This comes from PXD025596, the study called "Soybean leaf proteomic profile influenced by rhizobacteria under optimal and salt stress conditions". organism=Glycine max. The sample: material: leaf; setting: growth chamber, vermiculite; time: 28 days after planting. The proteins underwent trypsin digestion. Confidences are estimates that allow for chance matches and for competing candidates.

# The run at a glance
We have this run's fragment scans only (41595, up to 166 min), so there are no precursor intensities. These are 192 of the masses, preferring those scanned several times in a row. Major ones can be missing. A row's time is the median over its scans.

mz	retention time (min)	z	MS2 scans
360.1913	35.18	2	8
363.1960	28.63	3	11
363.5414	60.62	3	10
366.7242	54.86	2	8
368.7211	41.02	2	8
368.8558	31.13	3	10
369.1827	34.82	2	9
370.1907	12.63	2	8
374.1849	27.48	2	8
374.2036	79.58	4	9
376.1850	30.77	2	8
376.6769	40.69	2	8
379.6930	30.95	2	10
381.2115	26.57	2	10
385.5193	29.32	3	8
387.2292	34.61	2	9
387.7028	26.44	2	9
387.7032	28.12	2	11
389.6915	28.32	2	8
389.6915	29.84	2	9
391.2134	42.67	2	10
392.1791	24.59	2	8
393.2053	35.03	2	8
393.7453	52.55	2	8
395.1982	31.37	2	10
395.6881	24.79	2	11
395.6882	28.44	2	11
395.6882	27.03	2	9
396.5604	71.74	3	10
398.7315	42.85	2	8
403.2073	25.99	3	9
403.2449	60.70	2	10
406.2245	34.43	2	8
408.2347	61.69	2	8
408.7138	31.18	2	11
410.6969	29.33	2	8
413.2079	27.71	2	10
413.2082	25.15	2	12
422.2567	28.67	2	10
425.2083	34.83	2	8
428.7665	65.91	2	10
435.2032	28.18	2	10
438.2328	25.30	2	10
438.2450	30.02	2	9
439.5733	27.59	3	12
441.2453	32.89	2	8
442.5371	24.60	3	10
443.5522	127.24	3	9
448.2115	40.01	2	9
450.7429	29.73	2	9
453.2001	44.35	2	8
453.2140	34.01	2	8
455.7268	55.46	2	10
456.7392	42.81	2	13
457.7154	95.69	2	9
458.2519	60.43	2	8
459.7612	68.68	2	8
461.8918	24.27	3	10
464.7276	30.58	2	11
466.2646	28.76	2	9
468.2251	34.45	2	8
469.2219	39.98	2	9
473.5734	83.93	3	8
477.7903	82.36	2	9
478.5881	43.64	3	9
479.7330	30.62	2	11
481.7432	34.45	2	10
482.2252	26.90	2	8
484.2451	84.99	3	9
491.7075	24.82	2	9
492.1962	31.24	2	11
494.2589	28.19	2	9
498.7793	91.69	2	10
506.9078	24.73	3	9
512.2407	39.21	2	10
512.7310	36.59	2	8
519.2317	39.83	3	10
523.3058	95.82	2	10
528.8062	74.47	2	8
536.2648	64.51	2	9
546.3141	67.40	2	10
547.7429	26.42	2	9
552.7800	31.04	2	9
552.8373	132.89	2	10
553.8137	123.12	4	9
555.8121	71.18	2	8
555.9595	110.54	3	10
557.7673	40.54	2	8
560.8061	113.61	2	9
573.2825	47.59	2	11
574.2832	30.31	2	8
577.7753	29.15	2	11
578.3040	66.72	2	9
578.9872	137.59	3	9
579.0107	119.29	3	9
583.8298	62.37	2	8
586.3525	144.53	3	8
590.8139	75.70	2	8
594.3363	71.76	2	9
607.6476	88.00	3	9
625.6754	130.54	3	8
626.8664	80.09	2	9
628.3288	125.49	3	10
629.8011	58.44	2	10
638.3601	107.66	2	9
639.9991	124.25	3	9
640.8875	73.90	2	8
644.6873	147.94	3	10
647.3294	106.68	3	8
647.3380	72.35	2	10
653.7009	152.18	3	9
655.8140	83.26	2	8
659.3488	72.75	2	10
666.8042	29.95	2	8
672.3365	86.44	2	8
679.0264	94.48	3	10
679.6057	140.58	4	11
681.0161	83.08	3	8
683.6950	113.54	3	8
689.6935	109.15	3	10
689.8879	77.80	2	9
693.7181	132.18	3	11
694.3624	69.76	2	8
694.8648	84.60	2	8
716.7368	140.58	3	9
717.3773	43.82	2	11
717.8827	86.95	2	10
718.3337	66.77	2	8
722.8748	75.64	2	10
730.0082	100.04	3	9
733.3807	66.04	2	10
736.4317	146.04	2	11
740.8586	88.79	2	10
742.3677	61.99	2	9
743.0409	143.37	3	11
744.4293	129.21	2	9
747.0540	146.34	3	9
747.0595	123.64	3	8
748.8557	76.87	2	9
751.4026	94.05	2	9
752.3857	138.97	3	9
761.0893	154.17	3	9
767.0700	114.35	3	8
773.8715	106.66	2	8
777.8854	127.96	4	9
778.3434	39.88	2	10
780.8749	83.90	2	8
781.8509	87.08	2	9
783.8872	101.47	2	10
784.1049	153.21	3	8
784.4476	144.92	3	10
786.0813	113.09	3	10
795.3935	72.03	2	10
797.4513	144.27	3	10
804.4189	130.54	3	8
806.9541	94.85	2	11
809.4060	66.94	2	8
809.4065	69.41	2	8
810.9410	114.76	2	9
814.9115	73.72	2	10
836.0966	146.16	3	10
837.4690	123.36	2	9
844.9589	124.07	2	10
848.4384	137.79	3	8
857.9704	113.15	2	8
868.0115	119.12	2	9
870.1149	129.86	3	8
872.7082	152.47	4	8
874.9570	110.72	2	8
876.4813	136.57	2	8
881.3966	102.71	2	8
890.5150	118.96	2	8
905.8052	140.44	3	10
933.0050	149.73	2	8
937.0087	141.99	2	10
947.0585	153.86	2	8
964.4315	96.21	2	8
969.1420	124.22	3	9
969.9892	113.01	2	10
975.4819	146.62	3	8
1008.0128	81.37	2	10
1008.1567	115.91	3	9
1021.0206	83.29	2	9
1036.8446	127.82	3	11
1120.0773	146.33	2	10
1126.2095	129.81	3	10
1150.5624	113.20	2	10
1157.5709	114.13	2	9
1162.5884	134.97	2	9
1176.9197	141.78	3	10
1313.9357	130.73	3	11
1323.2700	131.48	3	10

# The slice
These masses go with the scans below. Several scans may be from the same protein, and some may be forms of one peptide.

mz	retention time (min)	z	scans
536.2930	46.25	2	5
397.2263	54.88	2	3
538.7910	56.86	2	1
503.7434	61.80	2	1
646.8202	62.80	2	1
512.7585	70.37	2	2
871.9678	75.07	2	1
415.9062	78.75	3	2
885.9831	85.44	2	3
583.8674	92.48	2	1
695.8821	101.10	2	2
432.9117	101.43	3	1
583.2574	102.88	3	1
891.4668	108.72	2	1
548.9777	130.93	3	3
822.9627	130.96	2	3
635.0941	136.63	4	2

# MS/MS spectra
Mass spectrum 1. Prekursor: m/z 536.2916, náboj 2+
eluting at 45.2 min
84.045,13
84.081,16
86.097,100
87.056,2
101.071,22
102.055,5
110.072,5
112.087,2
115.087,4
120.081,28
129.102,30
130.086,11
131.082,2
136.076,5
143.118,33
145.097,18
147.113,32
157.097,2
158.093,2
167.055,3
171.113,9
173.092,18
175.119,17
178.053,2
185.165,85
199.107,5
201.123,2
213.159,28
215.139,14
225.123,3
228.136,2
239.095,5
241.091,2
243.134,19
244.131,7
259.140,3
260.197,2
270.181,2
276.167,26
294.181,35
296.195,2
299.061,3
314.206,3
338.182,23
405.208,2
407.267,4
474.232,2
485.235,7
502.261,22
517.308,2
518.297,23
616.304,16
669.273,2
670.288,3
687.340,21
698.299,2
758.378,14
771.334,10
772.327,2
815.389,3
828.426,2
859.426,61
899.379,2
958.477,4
Likeliest peptide: LVTAANPETR
Conf.: almost certain, 99%
Interpreted peaks: 86.10 is imm L/I, 185.17 is a2, 859.43 is y8, 213.16 is b2, 276.17 is y2, 502.26 is y4, 687.34 is y6, 145.10 is int(TA-CO), 173.09 is int(TA), 175.12 is y1, 616.30 is y5, 758.38 is y7, 84.05 is imm E-H2O, 485.24 is y4-NH3, 244.13 is int(TAA), 102.06 is imm E, 259.14 is y2-NH3, 314.21 is b3, 201.12 is int(VT), 87.06 is imm N, 158.09 is y1-NH3, 296.20 is b3-H2O, 112.09 is imm R-NH3, 405.21 is y3

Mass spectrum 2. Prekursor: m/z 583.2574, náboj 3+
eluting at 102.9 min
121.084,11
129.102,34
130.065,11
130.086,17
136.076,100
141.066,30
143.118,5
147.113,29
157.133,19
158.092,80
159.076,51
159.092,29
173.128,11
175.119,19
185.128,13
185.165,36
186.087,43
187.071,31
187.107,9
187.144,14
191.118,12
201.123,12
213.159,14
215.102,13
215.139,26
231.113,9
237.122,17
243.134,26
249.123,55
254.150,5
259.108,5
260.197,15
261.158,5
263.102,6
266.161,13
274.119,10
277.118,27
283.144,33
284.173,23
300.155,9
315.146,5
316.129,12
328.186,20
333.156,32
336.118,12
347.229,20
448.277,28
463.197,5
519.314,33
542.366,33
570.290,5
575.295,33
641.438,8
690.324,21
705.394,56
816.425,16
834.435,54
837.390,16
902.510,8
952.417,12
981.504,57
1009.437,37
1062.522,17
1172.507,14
Likeliest peptide: DAIEFYGDFDGSFHK
Conf.: almost certain, 99%
Interpreted peaks: 136.08 is imm Y, 159.08 is a2, 1009.44 is y9, 129.10 is y1-H2O, 575.30 is y5, 187.07 is b2, 147.11 is y1, 284.17 is y2, 690.32 is y6, 130.09 is y1-NH3, 837.39 is y7, 1172.51 is y10, 266.16 is y2-H2O, 952.42 is y8, 336.12 is int(YGD), 300.16 is b3
Likely co-fragmented peptide: NAFEWATSLK/2 at m/z 583.80, with 186.09 is b2, 260.20 is y2, 333.16 is b3, 347.23 is y3, 448.28 is y4, 519.31 is y5, 705.39 is y6, 834.44 is y7, 981.50 is y8

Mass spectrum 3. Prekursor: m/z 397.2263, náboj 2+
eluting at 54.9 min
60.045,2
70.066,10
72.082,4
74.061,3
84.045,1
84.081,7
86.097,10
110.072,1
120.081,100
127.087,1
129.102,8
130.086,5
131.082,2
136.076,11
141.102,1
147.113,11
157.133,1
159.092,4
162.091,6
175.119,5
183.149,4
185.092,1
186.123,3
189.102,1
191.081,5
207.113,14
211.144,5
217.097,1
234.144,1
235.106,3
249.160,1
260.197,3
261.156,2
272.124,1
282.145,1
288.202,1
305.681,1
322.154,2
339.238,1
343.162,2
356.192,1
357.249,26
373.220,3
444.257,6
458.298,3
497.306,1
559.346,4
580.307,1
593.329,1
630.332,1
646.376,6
Likeliest peptide: FSTTPLK
Conf.: almost certain, 99%
Interpreted peaks: 120.08 is imm F, 357.25 is y3, 207.11 is a2, 147.11 is y1, 86.10 is imm L/I, 70.07 is imm P, 129.10 is y1-H2O, 84.08 is imm K-NH3, 646.38 is y6, 211.14 is int(PL), 130.09 is y1-NH3, 183.15 is int(PL-CO), 559.35 is y5, 458.30 is y4, 235.11 is b2, 260.20 is y2, 74.06 is imm T, 60.05 is imm S, 339.24 is y3-H2O, 217.10 is b2-H2O

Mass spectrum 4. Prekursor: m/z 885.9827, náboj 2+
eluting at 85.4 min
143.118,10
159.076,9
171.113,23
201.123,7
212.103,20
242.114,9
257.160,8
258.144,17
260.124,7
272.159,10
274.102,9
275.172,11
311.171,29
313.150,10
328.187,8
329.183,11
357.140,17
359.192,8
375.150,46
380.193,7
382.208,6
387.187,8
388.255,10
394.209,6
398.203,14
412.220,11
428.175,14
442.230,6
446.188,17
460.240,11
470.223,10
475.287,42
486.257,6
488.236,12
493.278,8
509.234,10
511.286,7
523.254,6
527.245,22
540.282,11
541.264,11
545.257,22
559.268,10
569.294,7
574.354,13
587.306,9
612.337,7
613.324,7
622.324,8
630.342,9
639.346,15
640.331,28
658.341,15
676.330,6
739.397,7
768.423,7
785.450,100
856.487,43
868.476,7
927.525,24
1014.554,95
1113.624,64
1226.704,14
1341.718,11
Likeliest peptide: VATGTDIVSAAPNVSLQK
Conf.: almost certain, 99%
Interpreted peaks: 785.45 is y7, 1014.55 is y10, 1113.62 is y11, 375.15 is int(TGTD), 856.49 is y8, 475.29 is y4, 311.17 is b4-H2O, 640.33 is b7-H2O, 927.53 is y9, 171.11 is b2, 545.26 is b6, 527.25 is b6-H2O, 212.10 is int(PN), 258.14 is y2-NH3, 658.34 is b7, 639.35 is int(PNVSLQ), 398.20 is int(PNVS), 1226.70 is y12, 574.35 is y5, 412.22 is b5-H2O, 275.17 is y2, 329.18 is b4, 388.26 is y3, 143.12 is a2, 272.16 is b3, 159.08 is int(TG), 242.11 is int(TGT-H2O), 630.34 is a7, 274.10 is int(GTD), 387.19 is int(GTDI), 328.19 is int(DIV), 257.16 is y2-H2O, 739.40 is b8-H2O, 260.12 is int(TGT), 201.12 is int(SL), 768.42 is y7-NH3, 511.29 is int(PNVSL), 382.21 is int(APNV)

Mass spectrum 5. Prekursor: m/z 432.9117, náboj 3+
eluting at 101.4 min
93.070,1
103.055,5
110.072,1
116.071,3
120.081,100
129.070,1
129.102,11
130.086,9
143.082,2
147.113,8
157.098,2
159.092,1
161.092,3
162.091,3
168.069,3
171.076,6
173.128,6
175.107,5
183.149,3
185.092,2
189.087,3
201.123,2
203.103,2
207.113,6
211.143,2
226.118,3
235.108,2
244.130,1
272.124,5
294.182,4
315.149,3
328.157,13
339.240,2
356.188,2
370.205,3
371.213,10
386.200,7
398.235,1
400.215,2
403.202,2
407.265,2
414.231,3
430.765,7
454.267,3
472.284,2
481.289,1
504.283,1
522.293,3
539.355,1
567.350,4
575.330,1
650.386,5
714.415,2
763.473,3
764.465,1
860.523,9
Against scan 3, this peptide measures about 503.28 Da heavier. Recurring here: that scan's b2 and y1. Moved by the same mass: that scan's y2 to 763.47 (y6 here), y3 to 860.52 (y7 here).
Likeliest peptide: FSTTPLKDIFK
Conf.: almost certain, 99%
Interpreted peaks: 120.08 is imm F, 129.10 is y1-H2O, 130.09 is y1-NH3, 860.52 is y7, 147.11 is y1, 430.77 is y7++, 207.11 is a2, 171.08 is int(ST-H2O), 650.39 is y5, 175.11 is int(TT-CO), 294.18 is y2, 567.35 is int(PLKDI), 189.09 is int(ST), 454.27 is int(PLKD), 522.29 is y4, 183.15 is int(PL-CO), 161.09 is int(ST-CO), 763.47 is y6, 235.11 is b2, 211.14 is int(PL), 407.27 is y3, 339.24 is int(PLK), 203.10 is int(TT), 472.28 is y8-H2O++, 185.09 is int(TT-H2O), 714.42 is int(PLKDIF), 244.13 is int(KD), 504.28 is y4-H2O, 481.29 is y8++, 575.33 is y10++

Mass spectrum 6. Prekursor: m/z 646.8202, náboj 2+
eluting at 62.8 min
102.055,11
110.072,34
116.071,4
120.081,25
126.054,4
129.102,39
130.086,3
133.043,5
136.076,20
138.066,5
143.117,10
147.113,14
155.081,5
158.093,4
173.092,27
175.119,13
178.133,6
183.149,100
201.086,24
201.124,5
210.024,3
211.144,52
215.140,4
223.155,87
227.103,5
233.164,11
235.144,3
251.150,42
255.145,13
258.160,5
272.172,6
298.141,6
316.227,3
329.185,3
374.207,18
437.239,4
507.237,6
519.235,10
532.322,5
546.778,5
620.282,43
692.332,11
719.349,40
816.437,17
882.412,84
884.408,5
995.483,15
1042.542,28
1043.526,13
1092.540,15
Likeliest peptide: AEPIYVTSC(cam)PR
Conf.: almost certain, 99%
Interpreted peaks: 882.41 is y7, 620.28 is y5, 719.35 is y6, 173.09 is a2, 201.09 is b2, 136.08 is imm Y, 374.21 is int(PIY), 1092.54 is y9, 175.12 is y1, 255.15 is y2-NH3, 102.06 is imm E, 519.24 is y4, 272.17 is y2, 298.14 is b3, 546.78 is y9++, 133.04 is imm C(cam), 158.09 is y1-NH3

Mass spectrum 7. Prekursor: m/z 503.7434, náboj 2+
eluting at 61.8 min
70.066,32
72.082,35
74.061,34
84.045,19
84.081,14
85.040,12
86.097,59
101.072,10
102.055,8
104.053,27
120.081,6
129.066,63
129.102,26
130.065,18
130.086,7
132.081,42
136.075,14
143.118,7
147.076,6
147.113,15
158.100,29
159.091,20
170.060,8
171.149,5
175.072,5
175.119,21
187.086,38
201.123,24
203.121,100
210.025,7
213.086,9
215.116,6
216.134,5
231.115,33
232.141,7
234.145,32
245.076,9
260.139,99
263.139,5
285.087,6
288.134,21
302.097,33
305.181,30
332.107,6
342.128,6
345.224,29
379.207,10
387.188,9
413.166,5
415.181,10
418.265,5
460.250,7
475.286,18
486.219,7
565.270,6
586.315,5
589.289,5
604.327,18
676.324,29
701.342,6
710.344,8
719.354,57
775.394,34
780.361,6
Likeliest peptide: TWDEGLASK
Conf.: almost certain, 99%
Interpreted peaks: 260.14 is a2, 86.10 is imm L/I, 719.35 is y7, 74.06 is a1, 302.10 is int(DEG), 234.15 is y2, 305.18 is y3, 129.10 is y1-H2O, 201.12 is y4-NH3++, 288.13 is b2, 159.09 is imm W, 84.05 is imm E-H2O, 475.29 is y5, 604.33 is y6, 147.11 is y1, 84.08 is imm K-NH3, 415.18 is int(DEGL), 102.06 is imm E, 130.09 is y1-NH3, 701.34 is y7-H2O, 586.32 is y6-H2O, 216.13 is y2-H2O, 418.27 is y4

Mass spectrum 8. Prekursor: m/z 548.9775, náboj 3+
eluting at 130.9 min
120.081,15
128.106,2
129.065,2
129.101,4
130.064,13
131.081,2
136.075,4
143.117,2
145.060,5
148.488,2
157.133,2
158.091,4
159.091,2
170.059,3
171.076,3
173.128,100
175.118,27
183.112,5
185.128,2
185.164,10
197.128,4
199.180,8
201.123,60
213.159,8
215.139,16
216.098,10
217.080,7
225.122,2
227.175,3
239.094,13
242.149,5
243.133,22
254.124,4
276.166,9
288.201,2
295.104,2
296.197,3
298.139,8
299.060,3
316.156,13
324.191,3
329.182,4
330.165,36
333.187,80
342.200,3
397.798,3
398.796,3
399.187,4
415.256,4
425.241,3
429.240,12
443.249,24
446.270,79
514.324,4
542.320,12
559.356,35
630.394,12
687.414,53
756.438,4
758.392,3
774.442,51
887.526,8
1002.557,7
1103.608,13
Likeliest peptide: SLELVTDLSGALLGTR
Conf.: almost certain, 99%
Interpreted peaks: 173.13 is a2, 333.19 is y3, 446.27 is y4, 201.12 is b2, 687.41 is y7, 774.44 is y8, 330.17 is b3, 559.36 is y5, 175.12 is y1, 443.25 is b4, 243.13 is int(LE), 215.14 is int(LE-CO), 316.16 is y3-NH3, 1103.61 is y11, 429.24 is y4-NH3, 630.39 is y6, 542.32 is b5, 216.10 is int(SGA), 185.16 is int(LV-CO), 276.17 is y2, 213.16 is int(LV), 887.53 is y9, 199.18 is int(LL-CO), 217.08 is int(TD), 1002.56 is y10, 183.11 is b2-H2O, 242.15 is int(GAL), 145.06 is int(SG), 514.32 is a5, 329.18 is int(LSGA), 158.09 is y1-NH3, 415.26 is a4, 756.44 is y8-H2O, 425.24 is b4-H2O, 324.19 is int(ELV-H2O), 342.20 is int(ELV), 758.39 is b7, 227.18 is int(LL), 225.12 is int(LE-H2O), 129.07 is int(GA), 185.13 is int(AL), 157.13 is int(AL-CO)

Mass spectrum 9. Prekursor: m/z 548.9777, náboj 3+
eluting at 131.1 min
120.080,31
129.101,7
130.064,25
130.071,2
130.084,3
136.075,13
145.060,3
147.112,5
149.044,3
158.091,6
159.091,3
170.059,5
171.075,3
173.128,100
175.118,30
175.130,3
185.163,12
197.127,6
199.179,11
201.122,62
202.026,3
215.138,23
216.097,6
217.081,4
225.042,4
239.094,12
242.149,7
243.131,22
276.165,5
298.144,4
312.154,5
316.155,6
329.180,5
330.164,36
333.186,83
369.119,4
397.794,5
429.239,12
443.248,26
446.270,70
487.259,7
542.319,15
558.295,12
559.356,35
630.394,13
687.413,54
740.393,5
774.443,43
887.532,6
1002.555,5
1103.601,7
The same precursor as scan 8 and at about the same time. The peaks in common include scan 8's y4, y5, y6, y7, y8, y9, y10 and y11.
Likeliest peptide: SLELVTDLSGALLGTR
Conf.: almost certain, 99%
Interpreted peaks: 173.13 is a2, 333.19 is y3, 446.27 is y4, 201.12 is b2, 687.41 is y7, 774.44 is y8, 330.16 is b3, 559.36 is y5, 175.12 is y1, 443.25 is b4, 215.14 is int(LE-CO), 243.13 is int(LE), 542.32 is b5, 630.39 is y6, 429.24 is y4-NH3, 1103.60 is y11, 242.15 is int(GAL), 887.53 is y9, 158.09 is y1-NH3, 216.10 is int(SGA), 276.17 is y2, 312.15 is b3-H2O, 329.18 is int(LSGA), 1002.56 is y10, 217.08 is int(TD), 145.06 is int(SG), 130.07 is y2-NH3++

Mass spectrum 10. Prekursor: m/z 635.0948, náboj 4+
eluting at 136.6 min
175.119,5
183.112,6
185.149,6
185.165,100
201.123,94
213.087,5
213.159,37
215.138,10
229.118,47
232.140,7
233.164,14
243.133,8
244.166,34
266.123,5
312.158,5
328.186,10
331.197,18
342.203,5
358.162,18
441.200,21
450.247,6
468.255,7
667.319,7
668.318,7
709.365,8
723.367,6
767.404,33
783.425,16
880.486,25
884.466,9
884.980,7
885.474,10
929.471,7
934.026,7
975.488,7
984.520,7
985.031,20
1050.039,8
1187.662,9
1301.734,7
Likeliest peptide: VLDLETVAMHQIGHLLGLEHSPK
Conf.: almost certain, 99%
Interpreted peaks: 185.17 is a2, 201.12 is int(TV), 229.12 is int(LD), 213.16 is b2, 244.17 is y2, 767.40 is y7, 880.49 is y8, 331.20 is y3, 358.16 is int(DLE), 783.43 is y14++, 328.19 is b3, 215.14 is int(LE-CO), 884.47 is y16++, 1187.66 is y11, 243.13 is int(LE), 984.52 is y18++, 468.26 is y4, 450.25 is y4-H2O, 183.11 is int(TV-H2O), 342.20 is int(LDL), 266.12 is int(HQ)

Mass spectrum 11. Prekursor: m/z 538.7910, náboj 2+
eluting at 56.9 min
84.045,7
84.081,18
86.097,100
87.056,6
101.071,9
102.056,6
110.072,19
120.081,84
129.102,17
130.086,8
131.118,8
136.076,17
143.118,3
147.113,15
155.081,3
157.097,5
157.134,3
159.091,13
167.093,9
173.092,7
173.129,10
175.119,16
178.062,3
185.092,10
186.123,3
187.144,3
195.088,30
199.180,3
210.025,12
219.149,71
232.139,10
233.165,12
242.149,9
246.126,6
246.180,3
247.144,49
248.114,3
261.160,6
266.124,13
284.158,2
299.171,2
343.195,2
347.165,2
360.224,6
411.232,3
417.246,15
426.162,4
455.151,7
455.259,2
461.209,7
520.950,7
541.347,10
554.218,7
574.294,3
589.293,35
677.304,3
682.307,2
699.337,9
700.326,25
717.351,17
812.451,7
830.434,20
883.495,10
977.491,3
Likeliest peptide: VFIQGDGNVK
Conf.: almost certain, 99%
Interpreted peaks: 86.10 is imm L/I, 120.08 is imm F, 219.15 is a2, 247.14 is b2, 589.29 is y6, 700.33 is b7-NH3, 830.43 is y8, 84.08 is imm K-NH3, 717.35 is b7, 129.10 is y1-H2O, 147.11 is y1, 417.25 is y4, 233.17 is int(FI-CO), 242.15 is int(IQ), 101.07 is imm Q, 699.34 is b7-H2O, 130.09 is y1-NH3, 84.05 is imm Q-NH3, 360.22 is b3, 87.06 is imm N, 261.16 is int(FI), 246.18 is y2, 977.49 is y9, 343.20 is y3-NH3, 299.17 is int(IQG)

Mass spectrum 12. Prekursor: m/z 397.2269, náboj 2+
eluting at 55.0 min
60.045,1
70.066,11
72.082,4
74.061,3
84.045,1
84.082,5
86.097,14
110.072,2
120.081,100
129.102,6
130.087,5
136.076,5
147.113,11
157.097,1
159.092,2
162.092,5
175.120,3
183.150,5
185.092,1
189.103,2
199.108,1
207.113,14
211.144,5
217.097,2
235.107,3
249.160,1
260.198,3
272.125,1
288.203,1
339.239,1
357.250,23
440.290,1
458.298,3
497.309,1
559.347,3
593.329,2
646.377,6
Same precursor as scan 3 and at about the same time. Shared peaks include scan 3's b2, y1, y2, y3, y4, y5 and y6.
Likeliest peptide: FSTTPLK
Conf.: almost certain, 99%
Interpreted peaks: 120.08 is imm F, 357.25 is y3, 86.10 is imm L/I, 207.11 is a2, 147.11 is y1, 70.07 is imm P, 646.38 is y6, 129.10 is y1-H2O, 183.15 is int(PL-CO), 211.14 is int(PL), 84.08 is imm K-NH3, 130.09 is y1-NH3, 559.35 is y5, 458.30 is y4, 235.11 is b2, 260.20 is y2, 74.06 is imm T, 217.10 is b2-H2O, 339.24 is y3-H2O, 440.29 is y4-H2O, 199.11 is int(TP), 60.05 is imm S

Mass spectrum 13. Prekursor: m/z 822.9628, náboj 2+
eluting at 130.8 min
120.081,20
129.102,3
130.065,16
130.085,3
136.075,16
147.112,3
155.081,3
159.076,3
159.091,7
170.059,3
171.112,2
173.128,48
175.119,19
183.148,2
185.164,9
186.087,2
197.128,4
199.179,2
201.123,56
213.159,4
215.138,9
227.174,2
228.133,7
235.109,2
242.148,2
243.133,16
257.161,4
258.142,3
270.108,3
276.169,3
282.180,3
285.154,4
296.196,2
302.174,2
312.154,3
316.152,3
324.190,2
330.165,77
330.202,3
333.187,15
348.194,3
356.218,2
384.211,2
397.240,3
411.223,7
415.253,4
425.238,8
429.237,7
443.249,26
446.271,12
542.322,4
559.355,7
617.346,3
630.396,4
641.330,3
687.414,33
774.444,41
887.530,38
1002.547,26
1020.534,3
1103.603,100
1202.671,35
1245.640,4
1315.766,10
Same neutral mass as scan 9, in a different charge state and at about the same time. Shared peaks include that scan's y4, y5, y6, y7, y8, y9, y10 and y11.
Likeliest peptide: SLELVTDLSGALLGTR
Conf.: almost certain, 99%
Interpreted peaks: 1103.60 is y11, 330.17 is b3, 201.12 is b2, 173.13 is a2, 774.44 is y8, 887.53 is y9, 1202.67 is y12, 687.41 is y7, 443.25 is b4, 1002.55 is y10, 175.12 is y1, 243.13 is int(LE), 333.19 is y3, 446.27 is y4, 1315.77 is y13, 215.14 is int(LE-CO), 185.16 is int(LV-CO), 425.24 is b4-H2O, 559.36 is y5, 415.25 is a4, 542.32 is b5, 213.16 is int(LV), 630.40 is y6, 316.15 is int(VTD), 258.14 is int(LSG), 159.08 is int(GT), 276.17 is y2, 312.15 is b3-H2O, 242.15 is int(GAL), 356.22 is int(LEL), 227.17 is int(LL), 302.17 is a3, 171.11 is int(LG), 199.18 is int(LL-CO)

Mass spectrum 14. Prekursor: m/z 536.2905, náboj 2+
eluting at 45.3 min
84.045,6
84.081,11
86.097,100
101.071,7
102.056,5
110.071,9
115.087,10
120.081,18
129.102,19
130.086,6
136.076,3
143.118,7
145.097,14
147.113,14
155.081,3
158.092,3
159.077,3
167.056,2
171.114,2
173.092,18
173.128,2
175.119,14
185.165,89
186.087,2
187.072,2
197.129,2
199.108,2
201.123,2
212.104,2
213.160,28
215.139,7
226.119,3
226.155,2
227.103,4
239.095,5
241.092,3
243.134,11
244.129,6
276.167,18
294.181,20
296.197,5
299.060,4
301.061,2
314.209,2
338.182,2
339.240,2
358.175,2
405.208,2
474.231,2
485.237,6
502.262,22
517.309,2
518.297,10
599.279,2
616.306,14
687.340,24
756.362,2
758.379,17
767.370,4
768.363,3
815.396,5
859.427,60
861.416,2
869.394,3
Same precursor as scan 1 and at about the same time. Shared peaks include that scan's y1, y2, y3, y4, y5, y6, y7 and y8.
Likeliest peptide: LVTAANPETR
Conf.: highly likely, 90%
Interpreted peaks: 86.10 is imm L/I, 185.17 is a2, 859.43 is y8, 213.16 is b2, 687.34 is y6, 502.26 is y4, 173.09 is int(TA), 276.17 is y2, 758.38 is y7, 616.31 is y5, 175.12 is y1, 145.10 is int(TA-CO), 84.05 is imm E-H2O, 244.13 is int(TAA), 485.24 is y4-NH3, 296.20 is b3-H2O, 102.06 is imm E, 227.10 is int(PE), 226.12 is int(TAA-H2O), 155.08 is int(TA-H2O), 158.09 is y1-NH3, 201.12 is int(VT), 186.09 is int(AN), 314.21 is b3, 599.28 is y5-NH3, 173.13 is int(VT-CO), 199.11 is int(PE-CO), 358.18 is int(TAAN), 212.10 is int(NP), 405.21 is y3

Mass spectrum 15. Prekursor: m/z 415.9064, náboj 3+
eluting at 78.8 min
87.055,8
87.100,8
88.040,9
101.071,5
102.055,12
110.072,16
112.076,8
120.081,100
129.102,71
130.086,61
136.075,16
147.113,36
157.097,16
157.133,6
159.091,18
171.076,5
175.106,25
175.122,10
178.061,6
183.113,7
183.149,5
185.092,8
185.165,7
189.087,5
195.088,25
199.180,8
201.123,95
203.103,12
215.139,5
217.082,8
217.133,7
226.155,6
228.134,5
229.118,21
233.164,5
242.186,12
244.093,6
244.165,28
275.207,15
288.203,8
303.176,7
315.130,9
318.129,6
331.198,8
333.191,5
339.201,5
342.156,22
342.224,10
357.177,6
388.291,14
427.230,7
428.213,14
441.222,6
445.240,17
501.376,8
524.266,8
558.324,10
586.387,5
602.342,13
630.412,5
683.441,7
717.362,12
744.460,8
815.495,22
Likeliest peptide: TTDIANEILKK
Conf.: almost certain, 99%
Interpreted peaks: 129.10 is y1-H2O, 130.09 is y1-NH3, 147.11 is y1, 175.11 is a2, 815.50 is y7, 275.21 is y2, 428.21 is int(IANE), 388.29 is y3, 102.06 is imm E, 203.10 is b2, 315.13 is int(ANE), 88.04 is imm D, 87.06 is imm N, 185.09 is b2-H2O, 744.46 is y6, 501.38 is y4, 318.13 is b3, 357.18 is int(NEI), 630.41 is y5
Likely co-fragmented peptide: GHFVTFINSPK/3 at m/z 416.22, with 195.09 is b2, 244.17 is y2, 331.20 is y3, 342.16 is b3, 441.22 is b4, 445.24 is y4, 558.32 is y5

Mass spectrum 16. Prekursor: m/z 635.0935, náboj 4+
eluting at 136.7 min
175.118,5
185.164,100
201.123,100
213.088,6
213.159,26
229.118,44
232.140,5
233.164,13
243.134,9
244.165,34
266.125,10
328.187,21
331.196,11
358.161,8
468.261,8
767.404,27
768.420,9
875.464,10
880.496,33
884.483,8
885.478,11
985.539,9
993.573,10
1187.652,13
The same precursor as scan 10 and at about the same time. The peaks in common include that scan's b3, y2, y3, y4, y7, y8, y11 and y16++.
Likeliest peptide: VLDLETVAMHQIGHLLGLEHSPK
Conf.: highly likely, 90%
Interpreted peaks: 185.16 is a2, 201.12 is int(TV), 229.12 is int(LD), 244.17 is y2, 880.50 is y8, 767.40 is y7, 213.16 is b2, 328.19 is b3, 1187.65 is y11, 331.20 is y3, 875.46 is y16-H2O++, 266.13 is int(HQ), 993.57 is y9, 243.13 is int(LE), 884.48 is y16++, 358.16 is int(DLE), 468.26 is y4

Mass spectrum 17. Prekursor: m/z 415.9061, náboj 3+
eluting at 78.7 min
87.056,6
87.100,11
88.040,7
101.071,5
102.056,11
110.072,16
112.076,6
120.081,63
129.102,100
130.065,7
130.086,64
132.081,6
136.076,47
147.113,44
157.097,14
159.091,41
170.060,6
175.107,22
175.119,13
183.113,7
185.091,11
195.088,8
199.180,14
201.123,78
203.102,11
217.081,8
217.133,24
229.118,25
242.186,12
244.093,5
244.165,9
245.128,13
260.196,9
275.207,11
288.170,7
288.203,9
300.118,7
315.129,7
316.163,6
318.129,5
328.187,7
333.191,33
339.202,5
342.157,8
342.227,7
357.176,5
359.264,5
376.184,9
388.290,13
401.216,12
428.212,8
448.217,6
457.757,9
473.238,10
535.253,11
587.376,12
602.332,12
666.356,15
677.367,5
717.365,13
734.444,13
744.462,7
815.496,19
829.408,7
Same precursor as scan 15 and at about the same time. Shared peaks include scan 15's b2, b3, y1, y2, y3, y6 and y7.
Likeliest peptide: TTDIANEILKK
Conf.: almost certain, 99%
Interpreted peaks: 129.10 is y1-H2O, 130.09 is y1-NH3, 147.11 is y1, 175.11 is a2, 815.50 is y7, 388.29 is y3, 102.06 is imm E, 203.10 is b2, 275.21 is y2, 185.09 is b2-H2O, 428.21 is int(IANE), 88.04 is imm D, 315.13 is int(ANE), 744.46 is y6, 300.12 is b3-H2O, 87.06 is imm N, 357.18 is int(NEI), 318.13 is b3

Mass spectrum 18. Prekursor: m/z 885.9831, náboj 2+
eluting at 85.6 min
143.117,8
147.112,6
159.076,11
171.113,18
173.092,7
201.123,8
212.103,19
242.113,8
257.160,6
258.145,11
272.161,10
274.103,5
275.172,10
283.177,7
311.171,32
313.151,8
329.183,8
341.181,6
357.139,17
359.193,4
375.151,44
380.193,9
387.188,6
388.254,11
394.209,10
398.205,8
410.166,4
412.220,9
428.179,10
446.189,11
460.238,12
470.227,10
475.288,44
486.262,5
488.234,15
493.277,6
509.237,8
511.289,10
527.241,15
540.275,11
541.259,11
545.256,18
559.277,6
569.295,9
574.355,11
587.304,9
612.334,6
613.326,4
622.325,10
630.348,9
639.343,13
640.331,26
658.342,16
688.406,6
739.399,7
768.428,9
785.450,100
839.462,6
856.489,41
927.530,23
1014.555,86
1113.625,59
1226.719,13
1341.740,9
The same precursor as scan 4 and at about the same time. The peaks in common include that scan's y4, y5, y7, y8, y9, y10, y11 and y12.
Likeliest peptide: VATGTDIVSAAPNVSLQK
Conf.: almost certain, 99%
Interpreted peaks: 785.45 is y7, 1014.56 is y10, 1113.63 is y11, 375.15 is int(TGTD), 475.29 is y4, 856.49 is y8, 311.17 is b4-H2O, 640.33 is b7-H2O, 927.53 is y9, 212.10 is int(PN), 545.26 is b6, 171.11 is b2, 658.34 is b7, 527.24 is b6-H2O, 639.34 is int(PNVSLQ), 1226.72 is y12, 574.36 is y5, 388.25 is y3, 258.15 is y2-NH3, 159.08 is int(TG), 511.29 is int(PNVSL), 275.17 is y2, 272.16 is b3, 412.22 is b5-H2O, 1341.74 is y13, 768.43 is y7-NH3, 630.35 is a7, 398.21 is int(PNVS), 143.12 is a2, 329.18 is b4, 201.12 is int(SL), 173.09 is int(AT), 739.40 is b8-H2O, 839.46 is y8-NH3, 688.41 is y6, 257.16 is y2-H2O, 147.11 is y1, 387.19 is int(GTDI), 274.10 is int(GTD)

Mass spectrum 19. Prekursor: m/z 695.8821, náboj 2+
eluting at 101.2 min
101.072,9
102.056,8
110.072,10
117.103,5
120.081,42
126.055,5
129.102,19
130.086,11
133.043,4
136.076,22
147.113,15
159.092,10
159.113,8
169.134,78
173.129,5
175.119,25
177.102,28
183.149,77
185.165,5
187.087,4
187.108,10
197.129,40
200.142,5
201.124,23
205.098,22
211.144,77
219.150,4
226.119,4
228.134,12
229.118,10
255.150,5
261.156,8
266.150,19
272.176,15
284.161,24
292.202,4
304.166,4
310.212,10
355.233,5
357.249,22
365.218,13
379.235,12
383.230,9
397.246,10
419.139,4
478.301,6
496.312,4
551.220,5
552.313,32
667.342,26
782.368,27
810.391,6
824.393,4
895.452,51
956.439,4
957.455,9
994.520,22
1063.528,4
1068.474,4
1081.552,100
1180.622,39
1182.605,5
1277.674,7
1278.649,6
Likeliest peptide: LPVSVIDDYTIR
Conf.: almost certain, 99%
Interpreted peaks: 1081.55 is y9, 169.13 is int(PV-CO), 211.14 is b2, 183.15 is a2, 895.45 is y7, 197.13 is int(PV), 1180.62 is y10, 552.31 is y4, 782.37 is y6, 667.34 is y5, 175.12 is y1, 284.16 is int(PVS), 201.12 is int(ID-CO), 994.52 is y8, 136.08 is imm Y, 266.15 is int(PVS-H2O), 379.24 is b4-H2O, 397.25 is b4, 229.12 is int(ID), 310.21 is b3, 187.11 is int(VS), 383.23 is int(PVSV), 159.11 is int(VS-CO), 1277.67 is y11, 478.30 is b5-H2O, 496.31 is b5, 292.20 is b3-H2O

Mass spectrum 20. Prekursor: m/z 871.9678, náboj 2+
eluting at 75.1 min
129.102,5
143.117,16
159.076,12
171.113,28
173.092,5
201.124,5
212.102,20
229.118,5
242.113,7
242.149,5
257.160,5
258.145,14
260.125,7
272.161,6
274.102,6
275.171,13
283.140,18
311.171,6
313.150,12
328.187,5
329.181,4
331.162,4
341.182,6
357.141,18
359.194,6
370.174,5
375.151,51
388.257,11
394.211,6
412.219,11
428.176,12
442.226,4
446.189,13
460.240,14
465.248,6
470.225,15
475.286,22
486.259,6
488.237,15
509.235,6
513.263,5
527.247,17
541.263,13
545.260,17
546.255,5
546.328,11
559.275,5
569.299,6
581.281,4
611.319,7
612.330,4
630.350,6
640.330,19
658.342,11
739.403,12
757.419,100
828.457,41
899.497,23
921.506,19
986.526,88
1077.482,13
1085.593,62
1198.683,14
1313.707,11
Likeliest peptide: VATGTDIVSAAPNASLQK
Conf.: almost certain, 99%
Interpreted peaks: 757.42 is b8, 986.53 is b11, 1085.59 is y11, 375.15 is int(TGTD), 828.46 is y8, 171.11 is b2, 899.50 is y9, 475.29 is y4, 212.10 is int(PN), 640.33 is b7-H2O, 283.14 is int(APN), 527.25 is b6-H2O, 545.26 is b6, 143.12 is a2, 1198.68 is y12, 258.15 is y2-NH3, 275.17 is y2, 739.40 is b8-H2O, 159.08 is int(TG), 412.22 is b5-H2O, 546.33 is y5, 1313.71 is y13, 658.34 is b7, 388.26 is y3, 242.11 is int(TGT-H2O), 260.13 is int(TGT), 611.32 is int(PNASLQ), 311.17 is b4-H2O, 272.16 is b3, 630.35 is a7, 274.10 is int(GTD), 257.16 is y2-H2O, 328.19 is int(DIV), 173.09 is int(AT), 129.10 is y1-H2O, 201.12 is int(SL), 370.17 is int(PNAS), 242.15 is int(LQ), 229.12 is int(DI), 331.16 is int(ATGT), 329.18 is b4

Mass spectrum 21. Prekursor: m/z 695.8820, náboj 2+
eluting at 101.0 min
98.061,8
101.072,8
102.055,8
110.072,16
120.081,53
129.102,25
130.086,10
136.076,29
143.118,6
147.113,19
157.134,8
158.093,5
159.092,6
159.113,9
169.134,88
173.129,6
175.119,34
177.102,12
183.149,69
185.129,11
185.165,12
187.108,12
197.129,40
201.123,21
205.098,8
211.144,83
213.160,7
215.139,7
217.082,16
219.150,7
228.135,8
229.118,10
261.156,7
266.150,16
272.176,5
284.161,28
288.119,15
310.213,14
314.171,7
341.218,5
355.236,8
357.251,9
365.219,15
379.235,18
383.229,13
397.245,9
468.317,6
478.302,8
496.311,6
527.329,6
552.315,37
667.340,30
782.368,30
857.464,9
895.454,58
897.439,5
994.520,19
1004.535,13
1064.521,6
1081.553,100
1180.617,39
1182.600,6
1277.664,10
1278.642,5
The same precursor as scan 19 and at about the same time. Recurring here: scan 19's y4, y5, y6, y7, y8, y9, y10 and y11.
Likeliest peptide: LPVSVIDDYTIR
Conf.: almost certain, 99%
Interpreted peaks: 1081.55 is y9, 169.13 is int(PV-CO), 211.14 is b2, 183.15 is a2, 895.45 is y7, 197.13 is int(PV), 1180.62 is y10, 552.32 is y4, 175.12 is y1, 667.34 is y5, 782.37 is y6, 136.08 is imm Y, 284.16 is int(PVS), 201.12 is int(ID-CO), 994.52 is y8, 379.24 is b4-H2O, 266.15 is int(PVS-H2O), 310.21 is b3, 383.23 is int(PVSV), 185.17 is int(VI-CO), 187.11 is int(VS), 229.12 is int(ID), 1277.66 is y11, 397.25 is b4, 159.11 is int(VS-CO), 478.30 is b5-H2O, 215.14 is int(TI), 213.16 is int(VI), 468.32 is a5, 496.31 is b5, 1064.52 is y9-NH3, 158.09 is y1-NH3

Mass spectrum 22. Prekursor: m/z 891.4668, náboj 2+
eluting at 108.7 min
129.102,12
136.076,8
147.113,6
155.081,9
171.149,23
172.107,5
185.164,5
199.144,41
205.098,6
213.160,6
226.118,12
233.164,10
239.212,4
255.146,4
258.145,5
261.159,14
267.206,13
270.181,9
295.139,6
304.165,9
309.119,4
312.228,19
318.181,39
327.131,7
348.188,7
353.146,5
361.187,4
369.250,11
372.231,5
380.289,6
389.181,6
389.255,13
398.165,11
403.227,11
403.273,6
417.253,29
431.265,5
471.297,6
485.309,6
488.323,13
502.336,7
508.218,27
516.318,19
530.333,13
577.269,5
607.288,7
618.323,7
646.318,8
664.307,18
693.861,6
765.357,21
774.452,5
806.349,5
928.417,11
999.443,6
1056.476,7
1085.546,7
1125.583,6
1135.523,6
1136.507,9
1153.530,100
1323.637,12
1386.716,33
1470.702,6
Likeliest peptide: VVIFGLPGAYTGVC(cam)SNK
Conf.: almost certain, 99%
Interpreted peaks: 1153.53 is y11, 199.14 is b2, 318.18 is int(IFG), 417.25 is int(VIFG), 508.22 is y4, 171.15 is a2, 765.36 is y7, 516.32 is b5, 312.23 is b3, 664.31 is y6, 261.16 is y2, 488.32 is a5, 129.10 is y1-H2O, 226.12 is int(PGA), 1323.64 is y13, 928.42 is y8, 155.08 is int(PG), 1136.51 is y11-NH3, 136.08 is imm Y, 1056.48 is y10, 607.29 is y5, 348.19 is y3, 389.18 is int(PGAY), 147.11 is y1, 1135.52 is y11-H2O, 205.10 is int(FG), 1470.70 is y14, 213.16 is int(VI), 431.27 is int(IFGL), 185.16 is int(VI-CO), 577.27 is y11++, 258.15 is int(TGV)
Likely co-fragmented peptide: DGPGAPGGQSWTVQWLK/2 at m/z 892.44, with 327.13 is b4, 398.17 is b5, 774.45 is y6, 1386.72 is y12

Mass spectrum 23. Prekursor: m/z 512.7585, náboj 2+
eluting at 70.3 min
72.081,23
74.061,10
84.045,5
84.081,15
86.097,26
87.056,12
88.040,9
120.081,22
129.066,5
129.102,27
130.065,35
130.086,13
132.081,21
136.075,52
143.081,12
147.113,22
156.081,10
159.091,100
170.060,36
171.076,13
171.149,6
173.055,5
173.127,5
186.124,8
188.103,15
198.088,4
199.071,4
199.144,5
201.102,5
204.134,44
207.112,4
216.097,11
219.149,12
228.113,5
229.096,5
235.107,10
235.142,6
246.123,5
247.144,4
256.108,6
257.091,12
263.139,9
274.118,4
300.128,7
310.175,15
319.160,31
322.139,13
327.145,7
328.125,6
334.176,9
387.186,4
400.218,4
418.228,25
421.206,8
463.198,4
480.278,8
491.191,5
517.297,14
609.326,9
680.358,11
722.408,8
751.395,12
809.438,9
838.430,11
Likeliest peptide: WSAYVVDGK
Conf.: almost certain, 99%
Interpreted peaks: 159.09 is imm W, 136.08 is imm Y, 204.13 is y2, 319.16 is y3, 129.10 is y1-H2O, 418.23 is y4, 72.08 is imm V, 147.11 is y1, 84.08 is imm K-NH3, 517.30 is y5, 322.14 is int(SAY), 130.09 is y1-NH3, 751.40 is y7, 680.36 is y6, 838.43 is y8, 235.11 is int(AY), 263.14 is int(YV), 88.04 is imm D, 334.18 is int(AYV), 186.12 is y2-H2O, 421.21 is int(SAYV), 327.15 is b3-H2O, 256.11 is b2-H2O, 235.14 is int(YV-CO), 171.15 is int(VV-CO), 199.14 is int(VV), 246.12 is a2, 173.06 is int(DG), 201.10 is y4-NH3++, 274.12 is b2, 400.22 is y4-H2O, 207.11 is int(AY-CO)

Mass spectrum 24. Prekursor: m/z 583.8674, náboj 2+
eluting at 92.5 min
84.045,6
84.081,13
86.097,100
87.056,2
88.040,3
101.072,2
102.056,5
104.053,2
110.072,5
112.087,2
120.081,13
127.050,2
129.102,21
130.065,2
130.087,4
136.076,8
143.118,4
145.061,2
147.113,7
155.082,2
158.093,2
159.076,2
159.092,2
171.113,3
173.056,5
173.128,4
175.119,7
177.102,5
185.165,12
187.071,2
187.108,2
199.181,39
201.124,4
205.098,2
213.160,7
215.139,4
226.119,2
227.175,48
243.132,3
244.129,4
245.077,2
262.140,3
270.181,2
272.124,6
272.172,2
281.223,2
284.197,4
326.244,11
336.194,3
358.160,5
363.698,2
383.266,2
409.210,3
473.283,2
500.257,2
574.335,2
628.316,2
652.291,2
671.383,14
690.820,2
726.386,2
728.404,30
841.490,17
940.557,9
Likeliest peptide: ILVLGPTGAIGR
Conf.: almost certain, 99%
Interpreted peaks: 86.10 is imm L/I, 227.18 is b2, 199.18 is a2, 728.40 is y8, 841.49 is y9, 671.38 is y7, 185.17 is int(LV-CO), 326.24 is b3, 940.56 is y10, 175.12 is y1, 213.16 is int(LV), 143.12 is int(LG-CO), 171.11 is int(LG), 336.19 is y7++, 574.34 is y6, 270.18 is int(VLG), 473.28 is y5, 383.27 is int(LVLG), 155.08 is int(GP), 159.08 is int(TG), 112.09 is imm R-NH3, 158.09 is y1-NH3

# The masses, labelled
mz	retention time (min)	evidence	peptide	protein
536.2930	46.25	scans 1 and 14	LVTAANPETR	IFR4
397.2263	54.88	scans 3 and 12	FSTTPLK	Glutaredoxin-dependent peroxiredoxin (A0A0R4J5B9)
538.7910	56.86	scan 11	VFIQGDGNVK	IFR4
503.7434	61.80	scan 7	TWDEGLASK	Glutaredoxin-dependent peroxiredoxin (A0A0R4J5B9)
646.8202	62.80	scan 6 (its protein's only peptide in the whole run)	AEPIYVTSC(cam)PR	Pectate lyase superfamily protein domain-containing protein (I1N942) (rests on one peptide)
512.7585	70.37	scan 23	WSAYVVDGK	Glutaredoxin-dependent peroxiredoxin (A0A0R4J5B9)
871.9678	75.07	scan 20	VATGTDIVSAAPNASLQK	Glutaredoxin-dependent peroxiredoxin (A0A0R4J5B9)
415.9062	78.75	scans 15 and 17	TTDIANEILKK	SLTI114
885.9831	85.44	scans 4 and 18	VATGTDIVSAAPNVSLQK	a variant or close relative of Glutaredoxin-dependent peroxiredoxin (A0A0R4J5B9)
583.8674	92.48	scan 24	ILVLGPTGAIGR	IFR4
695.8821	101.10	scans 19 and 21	LPVSVIDDYTIR	ndhI
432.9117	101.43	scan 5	FSTTPLKDIFK	Glutaredoxin-dependent peroxiredoxin (A0A0R4J5B9)
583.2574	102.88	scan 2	DAIEFYGDFDGSFHK	Glutaredoxin-dependent peroxiredoxin (A0A0R4J5B9)
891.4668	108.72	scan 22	VVIFGLPGAYTGVC(cam)SNK	Glutaredoxin-dependent peroxiredoxin (A0A0R4J5B9)
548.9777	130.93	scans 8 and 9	SLELVTDLSGALLGTR	Glutaredoxin-dependent peroxiredoxin (A0A0R4J5B9)
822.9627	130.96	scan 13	SLELVTDLSGALLGTR	Glutaredoxin-dependent peroxiredoxin (A0A0R4J5B9)
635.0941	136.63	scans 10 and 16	VLDLETVAMHQIGHLLGLEHSPK	SLTI114

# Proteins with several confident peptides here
- Scans 1, 11, 14 and 24: 3 peptides of Isoflavone reductase (IFR4, K7LNG5). These scans cover residues 7-18, 47-56 and 187-196 of its 318 residues.
- Scans 2, 3, 4, 5, 7, 8, 9, 12, 13, 18, 20, 22 and 23: 9 peptides of Glutaredoxin-dependent peroxiredoxin (LOC100500627, A0A0R4J5B9) or of its close relatives.
- Scans 10, 15, 16 and 17: 2 peptides of Matrix metalloproteinase (SLTI114, I1JBW7). These scans cover residues 54-64 and 298-320 of its 393 residues.